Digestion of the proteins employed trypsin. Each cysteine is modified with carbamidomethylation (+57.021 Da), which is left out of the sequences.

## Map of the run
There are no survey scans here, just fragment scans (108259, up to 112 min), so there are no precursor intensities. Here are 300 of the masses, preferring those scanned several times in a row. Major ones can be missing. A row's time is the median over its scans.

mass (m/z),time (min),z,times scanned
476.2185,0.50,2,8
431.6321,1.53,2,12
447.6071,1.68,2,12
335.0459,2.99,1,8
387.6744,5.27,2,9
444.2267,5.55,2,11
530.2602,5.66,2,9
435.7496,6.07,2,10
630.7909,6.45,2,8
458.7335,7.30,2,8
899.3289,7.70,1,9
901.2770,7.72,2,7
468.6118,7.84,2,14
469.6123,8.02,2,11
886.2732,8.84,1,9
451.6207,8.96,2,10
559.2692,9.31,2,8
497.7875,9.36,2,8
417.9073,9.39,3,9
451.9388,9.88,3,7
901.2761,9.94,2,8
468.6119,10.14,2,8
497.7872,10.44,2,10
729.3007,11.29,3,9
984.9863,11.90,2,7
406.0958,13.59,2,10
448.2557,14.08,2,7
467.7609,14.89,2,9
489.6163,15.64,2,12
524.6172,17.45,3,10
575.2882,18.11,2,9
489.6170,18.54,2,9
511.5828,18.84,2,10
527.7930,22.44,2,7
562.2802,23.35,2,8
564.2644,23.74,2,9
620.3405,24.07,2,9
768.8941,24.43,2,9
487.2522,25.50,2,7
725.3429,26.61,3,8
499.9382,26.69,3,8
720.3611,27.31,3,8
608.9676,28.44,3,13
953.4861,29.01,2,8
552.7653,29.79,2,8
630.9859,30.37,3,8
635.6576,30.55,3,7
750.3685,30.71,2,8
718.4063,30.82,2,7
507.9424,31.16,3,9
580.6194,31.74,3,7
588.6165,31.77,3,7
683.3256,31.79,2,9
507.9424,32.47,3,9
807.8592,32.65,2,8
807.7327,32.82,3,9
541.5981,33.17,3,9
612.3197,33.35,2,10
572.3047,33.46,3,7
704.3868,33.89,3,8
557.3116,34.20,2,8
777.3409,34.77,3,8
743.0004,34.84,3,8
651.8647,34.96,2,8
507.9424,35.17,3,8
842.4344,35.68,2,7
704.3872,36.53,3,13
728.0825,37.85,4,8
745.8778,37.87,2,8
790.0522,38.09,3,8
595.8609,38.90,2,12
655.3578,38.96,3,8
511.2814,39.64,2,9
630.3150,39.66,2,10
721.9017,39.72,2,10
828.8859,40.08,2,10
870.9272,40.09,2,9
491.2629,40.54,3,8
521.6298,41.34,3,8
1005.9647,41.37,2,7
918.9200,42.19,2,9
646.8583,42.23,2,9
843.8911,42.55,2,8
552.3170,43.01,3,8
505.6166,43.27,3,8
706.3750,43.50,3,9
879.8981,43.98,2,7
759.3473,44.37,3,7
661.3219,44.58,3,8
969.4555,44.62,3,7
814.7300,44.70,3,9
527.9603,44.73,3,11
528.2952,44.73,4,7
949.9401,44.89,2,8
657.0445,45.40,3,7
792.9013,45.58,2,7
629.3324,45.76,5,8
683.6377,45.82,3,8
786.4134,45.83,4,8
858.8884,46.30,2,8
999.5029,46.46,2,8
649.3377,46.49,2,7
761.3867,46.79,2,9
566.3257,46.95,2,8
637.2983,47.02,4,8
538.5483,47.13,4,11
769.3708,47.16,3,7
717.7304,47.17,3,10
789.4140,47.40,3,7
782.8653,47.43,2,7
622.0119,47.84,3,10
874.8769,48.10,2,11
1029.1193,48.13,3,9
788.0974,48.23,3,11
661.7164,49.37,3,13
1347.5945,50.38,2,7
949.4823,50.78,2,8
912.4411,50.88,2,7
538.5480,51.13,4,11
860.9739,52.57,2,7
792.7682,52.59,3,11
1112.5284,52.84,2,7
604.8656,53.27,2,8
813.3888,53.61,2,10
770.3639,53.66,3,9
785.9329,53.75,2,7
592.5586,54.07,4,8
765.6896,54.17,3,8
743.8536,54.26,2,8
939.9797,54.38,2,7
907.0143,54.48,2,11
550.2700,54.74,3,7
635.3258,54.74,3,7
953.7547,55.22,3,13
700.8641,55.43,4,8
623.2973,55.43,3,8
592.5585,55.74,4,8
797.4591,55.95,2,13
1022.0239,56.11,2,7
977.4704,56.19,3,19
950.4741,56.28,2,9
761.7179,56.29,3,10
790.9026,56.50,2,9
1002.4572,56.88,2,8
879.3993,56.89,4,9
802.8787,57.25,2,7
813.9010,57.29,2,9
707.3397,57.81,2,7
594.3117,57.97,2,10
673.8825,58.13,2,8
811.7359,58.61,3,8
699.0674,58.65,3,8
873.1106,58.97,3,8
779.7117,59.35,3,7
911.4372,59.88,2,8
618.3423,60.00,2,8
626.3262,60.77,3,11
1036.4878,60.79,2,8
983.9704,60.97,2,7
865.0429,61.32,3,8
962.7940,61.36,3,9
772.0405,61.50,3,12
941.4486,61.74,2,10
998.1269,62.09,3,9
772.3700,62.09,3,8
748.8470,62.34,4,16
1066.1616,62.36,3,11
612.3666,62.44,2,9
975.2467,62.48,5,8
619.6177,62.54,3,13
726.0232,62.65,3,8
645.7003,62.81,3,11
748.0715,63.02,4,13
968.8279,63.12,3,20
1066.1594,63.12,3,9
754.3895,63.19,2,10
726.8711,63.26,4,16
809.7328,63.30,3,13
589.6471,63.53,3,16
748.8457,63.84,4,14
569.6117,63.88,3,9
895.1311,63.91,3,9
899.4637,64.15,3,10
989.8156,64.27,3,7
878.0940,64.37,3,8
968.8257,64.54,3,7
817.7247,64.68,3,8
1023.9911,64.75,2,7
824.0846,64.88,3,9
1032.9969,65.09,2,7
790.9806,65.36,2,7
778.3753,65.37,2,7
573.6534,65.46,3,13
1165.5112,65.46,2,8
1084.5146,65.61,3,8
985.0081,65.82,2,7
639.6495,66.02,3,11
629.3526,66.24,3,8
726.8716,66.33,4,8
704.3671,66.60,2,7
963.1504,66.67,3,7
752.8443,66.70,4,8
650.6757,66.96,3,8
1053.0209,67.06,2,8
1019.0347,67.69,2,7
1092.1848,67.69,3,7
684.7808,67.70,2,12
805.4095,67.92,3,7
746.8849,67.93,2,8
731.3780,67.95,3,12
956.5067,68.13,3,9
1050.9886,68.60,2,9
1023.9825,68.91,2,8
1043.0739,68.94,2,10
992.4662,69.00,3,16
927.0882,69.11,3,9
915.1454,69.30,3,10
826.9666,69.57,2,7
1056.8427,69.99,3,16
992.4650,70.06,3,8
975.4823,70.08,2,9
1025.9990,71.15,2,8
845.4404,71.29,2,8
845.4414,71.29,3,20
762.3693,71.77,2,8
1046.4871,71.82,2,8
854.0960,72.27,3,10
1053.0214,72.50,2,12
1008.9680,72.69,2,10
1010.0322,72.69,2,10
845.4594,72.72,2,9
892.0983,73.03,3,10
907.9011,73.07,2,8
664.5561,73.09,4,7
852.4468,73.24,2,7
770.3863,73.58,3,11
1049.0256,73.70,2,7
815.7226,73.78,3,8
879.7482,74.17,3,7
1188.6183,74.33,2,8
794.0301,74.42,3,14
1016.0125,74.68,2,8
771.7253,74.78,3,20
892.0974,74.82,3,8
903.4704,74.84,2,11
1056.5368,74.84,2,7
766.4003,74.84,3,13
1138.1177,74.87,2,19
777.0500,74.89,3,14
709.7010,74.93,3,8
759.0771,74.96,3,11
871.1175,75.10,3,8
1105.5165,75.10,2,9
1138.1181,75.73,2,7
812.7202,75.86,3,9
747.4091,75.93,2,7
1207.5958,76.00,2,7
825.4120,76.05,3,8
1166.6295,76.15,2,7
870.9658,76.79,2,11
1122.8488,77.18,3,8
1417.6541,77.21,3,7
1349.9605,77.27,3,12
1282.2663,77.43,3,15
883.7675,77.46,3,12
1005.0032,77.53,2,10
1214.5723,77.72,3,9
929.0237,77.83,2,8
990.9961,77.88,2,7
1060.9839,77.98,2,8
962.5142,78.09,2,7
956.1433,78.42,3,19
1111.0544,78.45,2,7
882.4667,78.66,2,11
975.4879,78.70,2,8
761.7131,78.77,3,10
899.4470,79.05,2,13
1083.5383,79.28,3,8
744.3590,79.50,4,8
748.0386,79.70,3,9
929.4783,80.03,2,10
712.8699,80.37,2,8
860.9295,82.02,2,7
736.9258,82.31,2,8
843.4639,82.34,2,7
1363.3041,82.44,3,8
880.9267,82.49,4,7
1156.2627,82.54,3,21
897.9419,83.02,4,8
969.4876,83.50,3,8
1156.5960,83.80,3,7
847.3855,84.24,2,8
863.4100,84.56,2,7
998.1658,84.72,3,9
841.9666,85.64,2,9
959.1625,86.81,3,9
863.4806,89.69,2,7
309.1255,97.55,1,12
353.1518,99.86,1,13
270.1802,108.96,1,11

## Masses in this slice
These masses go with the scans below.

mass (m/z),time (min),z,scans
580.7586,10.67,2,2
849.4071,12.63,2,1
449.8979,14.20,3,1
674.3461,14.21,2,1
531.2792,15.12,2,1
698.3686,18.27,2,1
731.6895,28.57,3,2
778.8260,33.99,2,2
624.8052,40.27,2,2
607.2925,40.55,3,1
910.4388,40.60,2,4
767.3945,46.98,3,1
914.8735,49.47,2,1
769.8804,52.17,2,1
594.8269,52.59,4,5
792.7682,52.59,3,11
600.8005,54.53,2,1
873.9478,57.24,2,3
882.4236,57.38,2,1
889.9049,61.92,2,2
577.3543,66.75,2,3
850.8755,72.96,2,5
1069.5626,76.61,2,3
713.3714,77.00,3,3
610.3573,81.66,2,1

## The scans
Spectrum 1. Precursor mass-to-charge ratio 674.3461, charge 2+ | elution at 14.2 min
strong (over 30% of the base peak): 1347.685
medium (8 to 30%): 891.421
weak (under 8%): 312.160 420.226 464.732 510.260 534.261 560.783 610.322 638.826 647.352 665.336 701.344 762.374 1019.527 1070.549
Sequences that fit:
1) AGVTKEDINAAMK [0.99]
Labelled peaks:
420.23,y4
464.73,b9(2+)
510.26,y9(2+)
534.26,y5
560.78,y10(2+)
610.32,y11(2+)
638.83,y12(2+)
647.35,y6
665.34,precursor-H2O(2+)
701.34,b7
762.37,y7
891.42,y8
1019.53,y9
1070.55,b11
1347.69,precursor

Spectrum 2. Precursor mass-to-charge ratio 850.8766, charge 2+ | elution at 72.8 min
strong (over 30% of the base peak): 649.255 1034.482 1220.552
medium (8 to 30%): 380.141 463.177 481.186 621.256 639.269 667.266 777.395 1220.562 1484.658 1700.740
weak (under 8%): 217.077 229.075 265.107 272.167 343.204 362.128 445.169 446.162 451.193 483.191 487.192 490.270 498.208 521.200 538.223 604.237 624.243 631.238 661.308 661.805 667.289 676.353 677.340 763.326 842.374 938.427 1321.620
Sequences that fit:
1) TDYTWPCTWFAPR [0.99]
Labelled peaks:
217.08,b2
272.17,y2
343.20,y3
362.13,b3-H2O
380.14,b3
451.19,int. YTW
463.18,b4-H2O
481.19,b4
490.27,y4
639.27,a5
649.26,b5-H2O
661.31,y10(2+)
661.81,y10(2+) iso1
667.27,b5
676.35,y5
777.40,y6
842.37,precursor-NH3(2+)
1034.48,y8
1220.56,y9
1321.62,y10
1484.66,y11
1700.74,precursor

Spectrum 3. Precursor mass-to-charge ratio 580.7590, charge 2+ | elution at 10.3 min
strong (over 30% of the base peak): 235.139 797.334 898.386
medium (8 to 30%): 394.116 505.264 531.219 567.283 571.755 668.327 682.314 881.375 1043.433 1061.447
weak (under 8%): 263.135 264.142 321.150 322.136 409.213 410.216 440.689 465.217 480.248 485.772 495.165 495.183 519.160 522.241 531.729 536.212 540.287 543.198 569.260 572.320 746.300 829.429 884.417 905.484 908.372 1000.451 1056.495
Sequences that fit:
1) VYTDDSAAYR [0.99]
Labelled peaks:
235.14,a2
263.14,b2
321.15,y2-NH3
409.21,y3
440.69,y8-H2O(2+)
480.25,y4
495.17,int. YTDD
531.22,y9(2+)
567.28,y5
571.76,precursor-H2O(2+)
682.31,y6
797.33,y7
881.38,y8-NH3
898.39,y8
1043.43,y9-H2O
1061.45,y9

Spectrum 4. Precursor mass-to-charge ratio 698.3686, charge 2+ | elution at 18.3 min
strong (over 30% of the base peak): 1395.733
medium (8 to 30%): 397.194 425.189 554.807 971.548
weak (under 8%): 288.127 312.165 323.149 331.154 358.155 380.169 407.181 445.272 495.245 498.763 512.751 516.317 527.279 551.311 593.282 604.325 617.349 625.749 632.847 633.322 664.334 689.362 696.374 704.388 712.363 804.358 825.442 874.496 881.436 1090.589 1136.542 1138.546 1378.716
Sequences that fit:
1) MGVHPAVSTAANIK [0.99]
Labelled peaks:
407.18,b4-H2O
425.19,b4
445.27,y4
516.32,y5
527.28,int. PAVSTA
554.81,y11(2+)
593.28,b6
617.35,y6
632.85,y13(2+)
689.36,precursor-H2O(2+)
704.39,y7
874.50,y9
971.55,y10
1090.59,y11-H2O
1136.54,b12
1395.73,precursor

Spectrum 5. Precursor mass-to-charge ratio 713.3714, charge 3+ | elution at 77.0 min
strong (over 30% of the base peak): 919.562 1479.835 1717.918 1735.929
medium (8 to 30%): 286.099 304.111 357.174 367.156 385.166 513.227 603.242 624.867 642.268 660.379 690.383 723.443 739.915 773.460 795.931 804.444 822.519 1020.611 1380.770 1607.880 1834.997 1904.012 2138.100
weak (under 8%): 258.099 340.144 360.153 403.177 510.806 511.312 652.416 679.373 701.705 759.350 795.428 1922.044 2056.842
Sequences that fit:
1) ESSVQEVMDLTPVAHLAAIK [0.99]
Labelled peaks:
286.10,b3-H2O
304.11,b3
357.17,int. VQE
385.17,b4-H2O
403.18,b4
510.81,y10(2+)
511.31,y10(2+) iso1
513.23,b5-H2O
624.87,y12(2+)
642.27,b6-H2O
652.42,y6
690.38,y13(2+)
723.44,y7
739.92,y14(2+)
759.35,b7
795.43,y15-H2O(2+)
795.93,y15-NH3(2+)
804.44,y15(2+)
822.52,y8
919.56,y9
1020.61,y10
1607.88,y15
1717.92,y16-H2O
1735.93,y16
1835.00,y17
1904.01,y18-H2O
1922.04,y18
2138.10,precursor

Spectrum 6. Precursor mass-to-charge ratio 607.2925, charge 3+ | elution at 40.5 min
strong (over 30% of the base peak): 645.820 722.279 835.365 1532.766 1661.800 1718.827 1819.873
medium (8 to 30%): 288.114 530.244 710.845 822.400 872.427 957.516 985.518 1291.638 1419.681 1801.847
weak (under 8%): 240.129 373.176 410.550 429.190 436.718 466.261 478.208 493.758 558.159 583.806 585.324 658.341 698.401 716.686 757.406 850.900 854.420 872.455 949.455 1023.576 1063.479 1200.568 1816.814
Sequences that fit:
1) TGELEKVDILDEDSEK [0.99]
Labelled peaks:
288.11,b3
436.72,b8(2+)
478.21,y4
530.24,b5
645.82,y11(2+)
658.34,b6
722.28,y6
757.41,b7
822.40,y14-H2O(2+)
835.37,y7
850.90,y15-H2O(2+)
854.42,b8-H2O
872.43,b8
957.52,a9
985.52,b9
1063.48,y9
1419.68,y12
1532.77,y13
1661.80,y14
1718.83,y15
1819.87,precursor

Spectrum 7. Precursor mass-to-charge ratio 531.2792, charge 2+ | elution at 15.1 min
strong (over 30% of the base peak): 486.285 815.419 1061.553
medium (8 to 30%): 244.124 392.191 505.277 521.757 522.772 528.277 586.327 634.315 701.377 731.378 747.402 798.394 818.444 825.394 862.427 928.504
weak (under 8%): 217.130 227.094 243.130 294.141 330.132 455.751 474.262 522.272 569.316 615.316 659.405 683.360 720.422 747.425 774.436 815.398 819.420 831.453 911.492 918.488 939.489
Sequences that fit:
1) DKAIEIGMGK [0.99]
Labelled peaks:
244.12,b2
392.19,y4
505.28,y5
522.27,precursor-H2O(2+)
522.77,precursor-NH3(2+)
634.32,y6
747.40,y7
818.44,y8
928.50,y9-H2O
1061.55,precursor

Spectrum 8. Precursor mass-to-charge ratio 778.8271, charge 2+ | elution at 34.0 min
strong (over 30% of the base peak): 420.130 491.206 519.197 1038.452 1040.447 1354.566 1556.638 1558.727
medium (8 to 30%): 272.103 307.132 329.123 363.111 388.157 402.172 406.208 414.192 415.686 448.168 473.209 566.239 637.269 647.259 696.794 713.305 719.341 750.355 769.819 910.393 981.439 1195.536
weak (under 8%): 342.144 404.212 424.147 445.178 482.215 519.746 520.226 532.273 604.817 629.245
Sequences that fit:
1) MACGVGACLACVCK [0.99]
Labelled peaks:
363.11,b3
406.21,y3
420.13,b4
491.21,a5
519.20,b5
566.24,y4
629.25,b7-H2O
637.27,y5
647.26,b7
713.31,y13(2+)
750.36,y6
769.82,precursor-H2O(2+)
910.39,y7
981.44,y8
1038.45,y9
1354.57,y12
1556.64,precursor

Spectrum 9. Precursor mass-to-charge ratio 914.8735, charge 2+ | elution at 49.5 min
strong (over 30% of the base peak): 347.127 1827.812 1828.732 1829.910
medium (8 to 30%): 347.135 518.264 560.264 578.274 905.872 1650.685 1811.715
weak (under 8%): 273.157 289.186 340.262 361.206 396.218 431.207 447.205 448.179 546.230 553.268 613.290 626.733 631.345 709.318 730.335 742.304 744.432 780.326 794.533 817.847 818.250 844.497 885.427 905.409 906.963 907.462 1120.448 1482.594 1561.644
Sequences that fit:
1) LTDTFMGFHCGNTPAC [0.90]
Labelled peaks:
347.14,y3
431.21,b4
448.18,y4
560.26,b5-H2O
578.27,b5
709.32,b6
905.87,precursor-H2O(2+)
1482.59,b13
1561.64,b14-H2O
1650.69,b15
1828.73,precursor

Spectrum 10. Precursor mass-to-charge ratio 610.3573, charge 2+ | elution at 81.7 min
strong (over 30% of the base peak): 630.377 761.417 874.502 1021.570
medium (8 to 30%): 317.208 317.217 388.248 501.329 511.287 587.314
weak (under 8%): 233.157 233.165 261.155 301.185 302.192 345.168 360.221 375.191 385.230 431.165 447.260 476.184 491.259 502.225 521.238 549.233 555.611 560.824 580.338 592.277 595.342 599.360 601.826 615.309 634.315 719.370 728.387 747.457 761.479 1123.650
Sequences that fit:
1) VVFLMELAGLK [0.99]
Labelled peaks:
317.22,y3
388.25,y4
501.33,y5
511.29,y9(2+)
521.24,int. FLME
560.82,y10(2+)
630.38,y6
719.37,b6
761.42,y7
874.50,y8
1021.57,y9

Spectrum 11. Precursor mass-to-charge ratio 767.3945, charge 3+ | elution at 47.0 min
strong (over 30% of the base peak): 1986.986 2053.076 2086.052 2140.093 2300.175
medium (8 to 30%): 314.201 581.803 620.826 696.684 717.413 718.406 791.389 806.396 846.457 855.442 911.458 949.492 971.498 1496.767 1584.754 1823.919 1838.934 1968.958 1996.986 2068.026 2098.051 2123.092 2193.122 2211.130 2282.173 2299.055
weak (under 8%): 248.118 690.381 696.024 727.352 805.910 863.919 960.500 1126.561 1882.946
Sequences that fit:
1) TIVYNVNHQGLTNEDKIISAA [0.99]
Labelled peaks:
690.38,b6
696.02,y19(3+)
717.41,y7
805.91,y15(2+)
846.46,y8
855.44,y16(2+)
960.50,y9
1126.56,b10
1496.77,y14
1823.92,y17
1968.96,y18-H2O
1986.99,y18
2053.08,b18
2068.03,y19-H2O
2086.05,y19
2140.09,b19
2193.12,b20-H2O
2211.13,b20
2300.18,precursor

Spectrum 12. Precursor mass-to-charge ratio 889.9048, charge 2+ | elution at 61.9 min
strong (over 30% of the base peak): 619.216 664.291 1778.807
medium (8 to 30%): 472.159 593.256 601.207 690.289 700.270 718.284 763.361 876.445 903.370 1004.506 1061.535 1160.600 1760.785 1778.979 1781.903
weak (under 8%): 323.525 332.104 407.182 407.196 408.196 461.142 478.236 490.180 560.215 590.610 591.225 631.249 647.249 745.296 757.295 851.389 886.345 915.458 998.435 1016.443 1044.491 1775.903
Sequences that fit:
1) SASDEEVGQLVADAMEK [0.99]
Labelled peaks:
407.20,y3
472.16,b5-H2O
478.24,y4
490.18,b5
591.23,a6
593.26,y5
601.21,b6-H2O
619.22,b6
664.29,y6
690.29,a7
700.27,b7-H2O
718.28,b7
757.30,b8-H2O
763.36,y7
876.45,y8
886.35,b9-NH3
903.37,b9
998.44,b10-H2O
1004.51,y9
1016.44,b10
1044.49,y10-NH3
1061.54,y10
1160.60,y11
1778.81,precursor

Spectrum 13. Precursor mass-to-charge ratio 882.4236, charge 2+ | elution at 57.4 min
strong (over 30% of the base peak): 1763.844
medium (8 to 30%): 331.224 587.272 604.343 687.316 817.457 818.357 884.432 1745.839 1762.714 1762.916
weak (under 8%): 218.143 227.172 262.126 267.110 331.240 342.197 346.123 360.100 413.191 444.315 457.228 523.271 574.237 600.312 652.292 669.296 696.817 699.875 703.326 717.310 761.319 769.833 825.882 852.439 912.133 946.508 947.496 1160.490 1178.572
Sequences that fit:
1) IIDDETMENVCILAK [0.99]
Labelled peaks:
227.17,b2
342.20,b3
346.12,int. DET
360.10,int. DDE
444.32,y4
457.23,b4
604.34,y5
669.30,b6-H2O
687.32,b6
703.33,y12-NH3(2+)
817.46,y7
818.36,b7
825.88,y14(2+)
946.51,y8
1160.49,b10
1178.57,y10
1763.84,precursor

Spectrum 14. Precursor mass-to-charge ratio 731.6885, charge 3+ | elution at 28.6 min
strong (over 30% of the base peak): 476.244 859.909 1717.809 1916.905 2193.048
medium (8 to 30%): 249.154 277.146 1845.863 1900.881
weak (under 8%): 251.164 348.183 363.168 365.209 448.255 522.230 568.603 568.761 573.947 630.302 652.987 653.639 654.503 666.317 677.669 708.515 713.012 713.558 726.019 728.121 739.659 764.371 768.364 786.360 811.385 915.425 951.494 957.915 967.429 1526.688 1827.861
Sequences that fit:
1) YIAQPGGSVRDDAVIETCNK [0.90]
Labelled peaks:
448.26,a4
476.24,b4
522.23,y4
630.30,b12(2+)
726.02,precursor-NH3(3+)
1717.81,y16
1827.86,y17-H2O
1845.86,y17
1916.91,y18
2193.05,precursor

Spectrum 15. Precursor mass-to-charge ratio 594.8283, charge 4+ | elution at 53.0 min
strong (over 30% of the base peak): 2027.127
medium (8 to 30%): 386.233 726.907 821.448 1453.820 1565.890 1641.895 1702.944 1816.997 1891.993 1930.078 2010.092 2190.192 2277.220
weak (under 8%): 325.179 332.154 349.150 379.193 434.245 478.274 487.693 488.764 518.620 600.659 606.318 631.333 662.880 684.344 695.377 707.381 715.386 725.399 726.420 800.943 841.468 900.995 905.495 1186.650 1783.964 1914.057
Sequences that fit:
1) VSYPINHIENIVRPISSAPAAK [0.99]
Labelled peaks:
332.15,b3-H2O
386.23,y4
478.27,int. INHI
631.33,y7
726.42,y8-H2O
726.91,y14(2+)
841.47,y9
1565.89,y15
1702.94,y16
1817.00,y17
1930.08,y18
2010.09,y19-NH3
2027.13,y19
2190.19,y20
2277.22,y21

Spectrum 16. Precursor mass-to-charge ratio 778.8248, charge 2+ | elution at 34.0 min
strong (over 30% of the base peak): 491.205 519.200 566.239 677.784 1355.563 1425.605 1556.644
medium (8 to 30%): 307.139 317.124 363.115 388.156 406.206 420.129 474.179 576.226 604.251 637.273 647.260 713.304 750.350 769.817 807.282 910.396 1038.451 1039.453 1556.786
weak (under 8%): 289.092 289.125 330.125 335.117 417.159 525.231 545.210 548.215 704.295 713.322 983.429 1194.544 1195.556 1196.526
The same precursor as scan 8 and at about the same time. The peaks in common include scan 8's b7, y3, y4, y5, y6, y7, y9 and y13(2+).
Sequences that fit:
1) MACGVGACLACVCK [0.99]
Labelled peaks:
289.09,int. ACG
307.14,y2
317.12,int. CGV
335.12,a3
363.12,b3
406.21,y3
420.13,b4
491.21,a5
519.20,b5
566.24,y4
576.23,b6
637.27,y5
647.26,b7
677.78,y12(2+)
713.30,y13(2+)
750.35,y6
769.82,precursor-H2O(2+)
807.28,b8
910.40,y7
1038.45,y9
1039.45,y9 iso1
1194.54,y11
1195.56,y11 iso1
1425.61,y13
1556.64,precursor

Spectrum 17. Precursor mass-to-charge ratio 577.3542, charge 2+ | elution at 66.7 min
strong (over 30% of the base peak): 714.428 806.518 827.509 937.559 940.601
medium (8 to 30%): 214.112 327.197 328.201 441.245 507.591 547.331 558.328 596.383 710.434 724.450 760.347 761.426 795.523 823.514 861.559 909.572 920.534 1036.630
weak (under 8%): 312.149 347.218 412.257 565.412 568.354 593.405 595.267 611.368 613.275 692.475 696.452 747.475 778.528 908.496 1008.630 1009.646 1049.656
Sequences that fit:
1) NVILRPLMVV [0.99]
Labelled peaks:
327.20,b3
347.22,b6(2+)
558.33,y5
568.35,precursor-H2O(2+)
596.38,b5
714.43,y6
778.53,a7
806.52,b7
827.51,y7
920.53,b8-NH3
937.56,b8
940.60,y8
1008.63,a9
1036.63,b9

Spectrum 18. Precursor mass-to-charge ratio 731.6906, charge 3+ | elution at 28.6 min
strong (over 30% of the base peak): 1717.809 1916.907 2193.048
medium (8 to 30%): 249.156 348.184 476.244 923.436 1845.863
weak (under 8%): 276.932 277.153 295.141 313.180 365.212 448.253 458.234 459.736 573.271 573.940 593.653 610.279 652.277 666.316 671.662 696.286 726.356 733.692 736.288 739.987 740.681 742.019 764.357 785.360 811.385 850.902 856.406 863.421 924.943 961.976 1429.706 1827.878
Same precursor as scan 14 and at about the same time. Recurring here: scan 14's b4, y16, y17 and y18.
Sequences that fit:
1) YIAQPGGSVRDDAVIETCNK [0.90]
Labelled peaks:
249.16,a2
277.15,b2
448.25,a4
458.23,b4-H2O
476.24,b4
764.36,y6
850.90,y16-NH3(2+)
856.41,b9-NH3
863.42,y7
923.44,y17(2+)
1429.71,b14
1717.81,y16
1845.86,y17
1916.91,y18
2193.05,precursor

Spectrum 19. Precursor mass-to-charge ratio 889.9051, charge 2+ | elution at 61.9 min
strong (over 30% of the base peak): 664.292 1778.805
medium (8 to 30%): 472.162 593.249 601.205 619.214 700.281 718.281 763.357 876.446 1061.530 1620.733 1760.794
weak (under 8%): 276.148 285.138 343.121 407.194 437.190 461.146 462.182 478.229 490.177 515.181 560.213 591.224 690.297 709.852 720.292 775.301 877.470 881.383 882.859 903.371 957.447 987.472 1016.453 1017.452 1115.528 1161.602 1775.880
Same precursor as scan 12 and at about the same time. Shared peaks include that scan's b10, y3, y4, y5, y6, y7, y8 and y10.
Sequences that fit:
1) SASDEEVGQLVADAMEK [0.99]
Labelled peaks:
276.15,y2
343.12,b4-H2O
407.19,y3
461.15,int. SDEE
462.18,a5
472.16,b5-H2O
478.23,y4
490.18,b5
591.22,a6
593.25,y5
601.21,b6-H2O
619.21,b6
664.29,y6
700.28,b7-H2O
709.85,y13(2+)
718.28,b7
763.36,y7
775.30,b8
876.45,y8
881.38,precursor-NH3(2+)
903.37,b9
987.47,y9-NH3
1016.45,b10
1061.53,y10
1115.53,b11
1620.73,y15
1778.81,precursor

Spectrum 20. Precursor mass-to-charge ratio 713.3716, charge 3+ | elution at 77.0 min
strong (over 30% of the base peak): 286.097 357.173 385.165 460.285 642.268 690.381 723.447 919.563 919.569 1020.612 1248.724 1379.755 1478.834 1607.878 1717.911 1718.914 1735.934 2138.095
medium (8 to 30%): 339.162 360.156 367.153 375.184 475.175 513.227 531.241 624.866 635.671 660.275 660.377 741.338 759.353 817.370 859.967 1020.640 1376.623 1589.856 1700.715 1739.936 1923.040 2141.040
Same precursor as scan 5 and at about the same time. Shared peaks include scan 5's b7, y7, y9, y10, y12(2+), y13(2+), y15 and y16.
Sequences that fit:
1) ESSVQEVMDLTPVAHLAAIK [0.90]
Labelled peaks:
286.10,b3-H2O
339.16,int. VQE-H2O
357.17,int. VQE
360.16,int. EVM
385.17,b4-H2O
460.29,y9(2+)
513.23,b5-H2O
531.24,b5
624.87,y12(2+)
642.27,b6-H2O
660.28,b6
690.38,y13(2+)
723.45,y7
741.34,b7-H2O
759.35,b7
859.97,y16-NH3(2+)
919.57,y9
1020.61,y10
1248.72,y12
1379.76,y13
1478.83,y14
1589.86,y15-H2O
1607.88,y15
1717.91,y16-H2O
1718.91,y16-NH3
1735.93,y16
2138.10,precursor

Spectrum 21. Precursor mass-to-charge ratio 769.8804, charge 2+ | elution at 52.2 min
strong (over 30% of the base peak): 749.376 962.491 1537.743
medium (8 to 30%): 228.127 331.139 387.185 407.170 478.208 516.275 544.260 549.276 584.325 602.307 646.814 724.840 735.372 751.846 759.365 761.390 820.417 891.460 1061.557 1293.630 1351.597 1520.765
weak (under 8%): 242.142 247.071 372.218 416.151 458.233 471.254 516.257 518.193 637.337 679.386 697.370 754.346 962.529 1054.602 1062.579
Sequences that fit:
1) FVCAVAAAFPDGSVK [0.99]
Labelled peaks:
331.14,int. VCA
372.22,y4-H2O
407.17,b3
478.21,b4
602.31,y6
646.81,y13(2+)
749.38,y7
820.42,y8
891.46,y9
962.49,y10
1061.56,y11

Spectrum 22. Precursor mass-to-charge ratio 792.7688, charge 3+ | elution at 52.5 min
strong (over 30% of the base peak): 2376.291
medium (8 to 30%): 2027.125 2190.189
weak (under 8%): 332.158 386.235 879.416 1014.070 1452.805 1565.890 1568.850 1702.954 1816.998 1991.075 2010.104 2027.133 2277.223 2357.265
Same neutral mass as scan 15, in a different charge state and at about the same time. Recurring here: that scan's y4, y15, y16, y17, y19, y20 and y21.
Sequences that fit:
1) VSYPINHIENIVRPISSAPAAK [0.90]
Labelled peaks:
332.16,b3-H2O
386.24,y4
1014.07,y19(2+)
1452.81,y14
1565.89,y15
1702.95,y16
1817.00,y17
1991.08,b18
2010.10,y19-NH3
2027.13,y19
2190.19,y20
2277.22,y21
2376.29,precursor

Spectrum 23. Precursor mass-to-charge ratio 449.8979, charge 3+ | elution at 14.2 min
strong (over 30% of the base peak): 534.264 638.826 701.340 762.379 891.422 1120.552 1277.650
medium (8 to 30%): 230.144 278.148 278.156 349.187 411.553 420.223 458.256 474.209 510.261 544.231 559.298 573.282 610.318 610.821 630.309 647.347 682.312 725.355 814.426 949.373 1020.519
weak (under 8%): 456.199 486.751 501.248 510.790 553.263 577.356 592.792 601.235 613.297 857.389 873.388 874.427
The same neutral mass as scan 1, in a different charge state and at about the same time. Recurring here: scan 1's y4, y5, y6, y7, y8, y9(2+), y11(2+) and y12(2+).
Sequences that fit:
1) AGVTKEDINAAMK [0.99]
Labelled peaks:
278.16,y2
349.19,y3
420.22,y4
458.26,int. VTKE
501.25,y9-H2O(2+)
510.26,y9(2+)
534.26,y5
592.79,b12-NH3(2+)
610.32,y11(2+)
630.31,y12-NH3(2+)
638.83,y12(2+)
647.35,y6
701.34,b7
762.38,y7
814.43,b8
873.39,y8-H2O
891.42,y8
1120.55,y10

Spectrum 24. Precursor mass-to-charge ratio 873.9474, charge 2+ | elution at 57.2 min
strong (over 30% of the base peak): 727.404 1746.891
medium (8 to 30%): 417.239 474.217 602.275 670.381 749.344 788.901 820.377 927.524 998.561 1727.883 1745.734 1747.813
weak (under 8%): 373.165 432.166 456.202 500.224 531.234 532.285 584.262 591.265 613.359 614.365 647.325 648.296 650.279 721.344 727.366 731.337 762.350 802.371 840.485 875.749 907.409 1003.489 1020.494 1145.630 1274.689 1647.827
Sequences that fit:
1) VASDTGAFASLGGPVLER [0.99]
Labelled peaks:
373.17,b4
417.24,y3
456.20,b5-H2O
474.22,b5
531.23,b6
584.26,b7-H2O
602.28,b7
613.36,y5
670.38,y6
721.34,a8
727.40,y7
731.34,b8-H2O
749.34,b8
788.90,y16(2+)
802.37,b9-H2O
820.38,b9
840.49,y8
907.41,b10
927.52,y9
998.56,y10
1020.49,b11
1145.63,y11
1647.83,y17
1746.89,precursor

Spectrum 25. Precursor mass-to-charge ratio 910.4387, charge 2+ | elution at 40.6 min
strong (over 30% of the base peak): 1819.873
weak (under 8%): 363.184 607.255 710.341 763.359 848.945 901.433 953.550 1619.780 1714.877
Sequences that fit:
1) TGELEKVDILDEDSEK [0.60]
Labelled peaks:
363.18,y3
607.26,y5
710.34,y12(2+)
901.43,precursor-H2O(2+)
1819.87,precursor

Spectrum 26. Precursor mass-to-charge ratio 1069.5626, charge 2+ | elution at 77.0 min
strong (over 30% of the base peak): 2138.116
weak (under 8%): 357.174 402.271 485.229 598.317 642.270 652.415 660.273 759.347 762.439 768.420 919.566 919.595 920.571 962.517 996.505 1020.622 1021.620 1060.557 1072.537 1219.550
The same neutral mass as scan 20, in a different charge state and at about the same time. The peaks in common include scan 20's b6, b7, y9 and y10.
Sequences that fit:
1) ESSVQEVMDLTPVAHLAAIK [0.90]
Labelled peaks:
402.27,y4
642.27,b6-H2O
652.42,y6
660.27,b6
759.35,b7
919.57,y9
996.51,b19(2+)
1020.62,y10
1021.62,y10 iso1
1060.56,precursor-H2O(2+)
1219.55,b11
2138.12,precursor

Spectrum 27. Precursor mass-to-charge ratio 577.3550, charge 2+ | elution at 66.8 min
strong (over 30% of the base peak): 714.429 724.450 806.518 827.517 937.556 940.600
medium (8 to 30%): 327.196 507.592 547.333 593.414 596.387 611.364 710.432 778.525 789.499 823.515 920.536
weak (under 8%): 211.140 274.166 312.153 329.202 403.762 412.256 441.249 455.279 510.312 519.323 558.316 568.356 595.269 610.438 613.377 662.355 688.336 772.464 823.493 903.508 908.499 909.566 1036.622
The same precursor as scan 17 and at about the same time. The peaks in common include scan 17's b3, b5, b7, b8, b9, y6, y7 and y8.
Sequences that fit:
1) NVILRPLMVV [0.99]
Labelled peaks:
327.20,b3
403.76,b7(2+)
441.25,int. PLMV
510.31,b9-NH3(2+)
568.36,precursor-H2O(2+)
596.39,b5
714.43,y6
778.53,a7
789.50,b7-NH3
806.52,b7
827.52,y7
909.57,a8
920.54,b8-NH3
937.56,b8
940.60,y8
1036.62,b9

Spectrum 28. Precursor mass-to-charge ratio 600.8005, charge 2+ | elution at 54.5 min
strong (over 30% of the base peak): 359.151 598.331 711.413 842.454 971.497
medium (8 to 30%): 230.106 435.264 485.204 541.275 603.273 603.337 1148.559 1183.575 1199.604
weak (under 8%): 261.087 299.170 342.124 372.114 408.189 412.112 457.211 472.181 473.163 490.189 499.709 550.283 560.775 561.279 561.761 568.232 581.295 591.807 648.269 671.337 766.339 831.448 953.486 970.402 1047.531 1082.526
Sequences that fit:
1) TQEMLYFIR [0.99]
Labelled peaks:
261.09,int. EM
342.12,b3-NH3
359.15,b3
435.26,y3
472.18,b4-H2O
473.16,b4-NH3
490.19,b4
541.28,y8-H2O(2+)
550.28,y8(2+)
581.30,y4-NH3
591.81,precursor-H2O(2+)
598.33,y4
603.27,b5
711.41,y5
766.34,b6
842.45,y6
953.49,y7-H2O
971.50,y7
1082.53,y8-NH3

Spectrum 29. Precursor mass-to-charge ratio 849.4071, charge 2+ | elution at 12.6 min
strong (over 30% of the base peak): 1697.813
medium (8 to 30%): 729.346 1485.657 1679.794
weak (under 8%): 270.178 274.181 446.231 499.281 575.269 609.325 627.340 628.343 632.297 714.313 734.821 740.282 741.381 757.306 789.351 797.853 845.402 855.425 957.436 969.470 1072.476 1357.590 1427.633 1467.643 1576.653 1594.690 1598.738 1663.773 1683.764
Sequences that fit:
1) VIGAGTQNNNPGEGDVR [0.99]
Labelled peaks:
270.18,b3
274.18,y2
446.23,y4
499.28,b6
575.27,y5
609.33,b7-H2O
627.34,b7
632.30,y6
729.35,y7
734.82,y15-NH3(2+)
741.38,b8
855.43,b9
957.44,y9
969.47,b10
1357.59,y13
1467.64,y15-H2O
1485.66,y15
1598.74,y16
1697.81,precursor

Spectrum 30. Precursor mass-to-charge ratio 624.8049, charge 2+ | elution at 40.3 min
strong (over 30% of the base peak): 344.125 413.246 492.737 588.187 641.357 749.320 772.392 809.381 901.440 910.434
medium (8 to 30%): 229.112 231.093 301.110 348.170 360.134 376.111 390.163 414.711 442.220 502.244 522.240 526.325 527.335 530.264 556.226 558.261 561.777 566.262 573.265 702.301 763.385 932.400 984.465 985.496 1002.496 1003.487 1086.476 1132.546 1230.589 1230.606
Sequences that fit:
1) AKGGVLDMETEV [0.99]
Labelled peaks:
229.11,y2-H2O
348.17,y3
360.13,int. ETE
376.11,int. DME
413.25,b5
442.22,b9-H2O(2+)
492.74,b10-H2O(2+)
526.33,b6
566.26,b11(2+)
641.36,b7
772.39,b8
901.44,b9
984.47,b10-H2O
1002.50,b10

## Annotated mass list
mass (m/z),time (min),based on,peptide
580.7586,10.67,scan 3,VYTDDSAAYR
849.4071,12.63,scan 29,VIGAGTQNNNPGEGDVR
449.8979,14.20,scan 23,AGVTKEDINAAMK
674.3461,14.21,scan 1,AGVTKEDINAAMK
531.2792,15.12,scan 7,DKAIEIGMGK
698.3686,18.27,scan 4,MGVHPAVSTAANIK
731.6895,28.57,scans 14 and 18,YIAQPGGSVRDDAVIETCNK
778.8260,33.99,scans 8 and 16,MACGVGACLACVCK
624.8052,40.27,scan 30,AKGGVLDMETEV
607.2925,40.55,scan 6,TGELEKVDILDEDSEK
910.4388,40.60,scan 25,TGELEKVDILDEDSEK (uncertain)
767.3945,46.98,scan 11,TIVYNVNHQGLTNEDKIISAA
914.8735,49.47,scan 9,LTDTFMGFHCGNTPAC
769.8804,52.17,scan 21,FVCAVAAAFPDGSVK
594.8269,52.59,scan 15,VSYPINHIENIVRPISSAPAAK
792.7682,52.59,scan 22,VSYPINHIENIVRPISSAPAAK
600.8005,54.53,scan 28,TQEMLYFIR
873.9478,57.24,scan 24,VASDTGAFASLGGPVLER
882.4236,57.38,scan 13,IIDDETMENVCILAK
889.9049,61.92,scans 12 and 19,SASDEEVGQLVADAMEK
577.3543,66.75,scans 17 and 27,NVILRPLMVV
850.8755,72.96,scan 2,TDYTWPCTWFAPR
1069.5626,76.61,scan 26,ESSVQEVMDLTPVAHLAAIK
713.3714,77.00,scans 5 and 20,ESSVQEVMDLTPVAHLAAIK
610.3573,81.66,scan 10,VVFLMELAGLK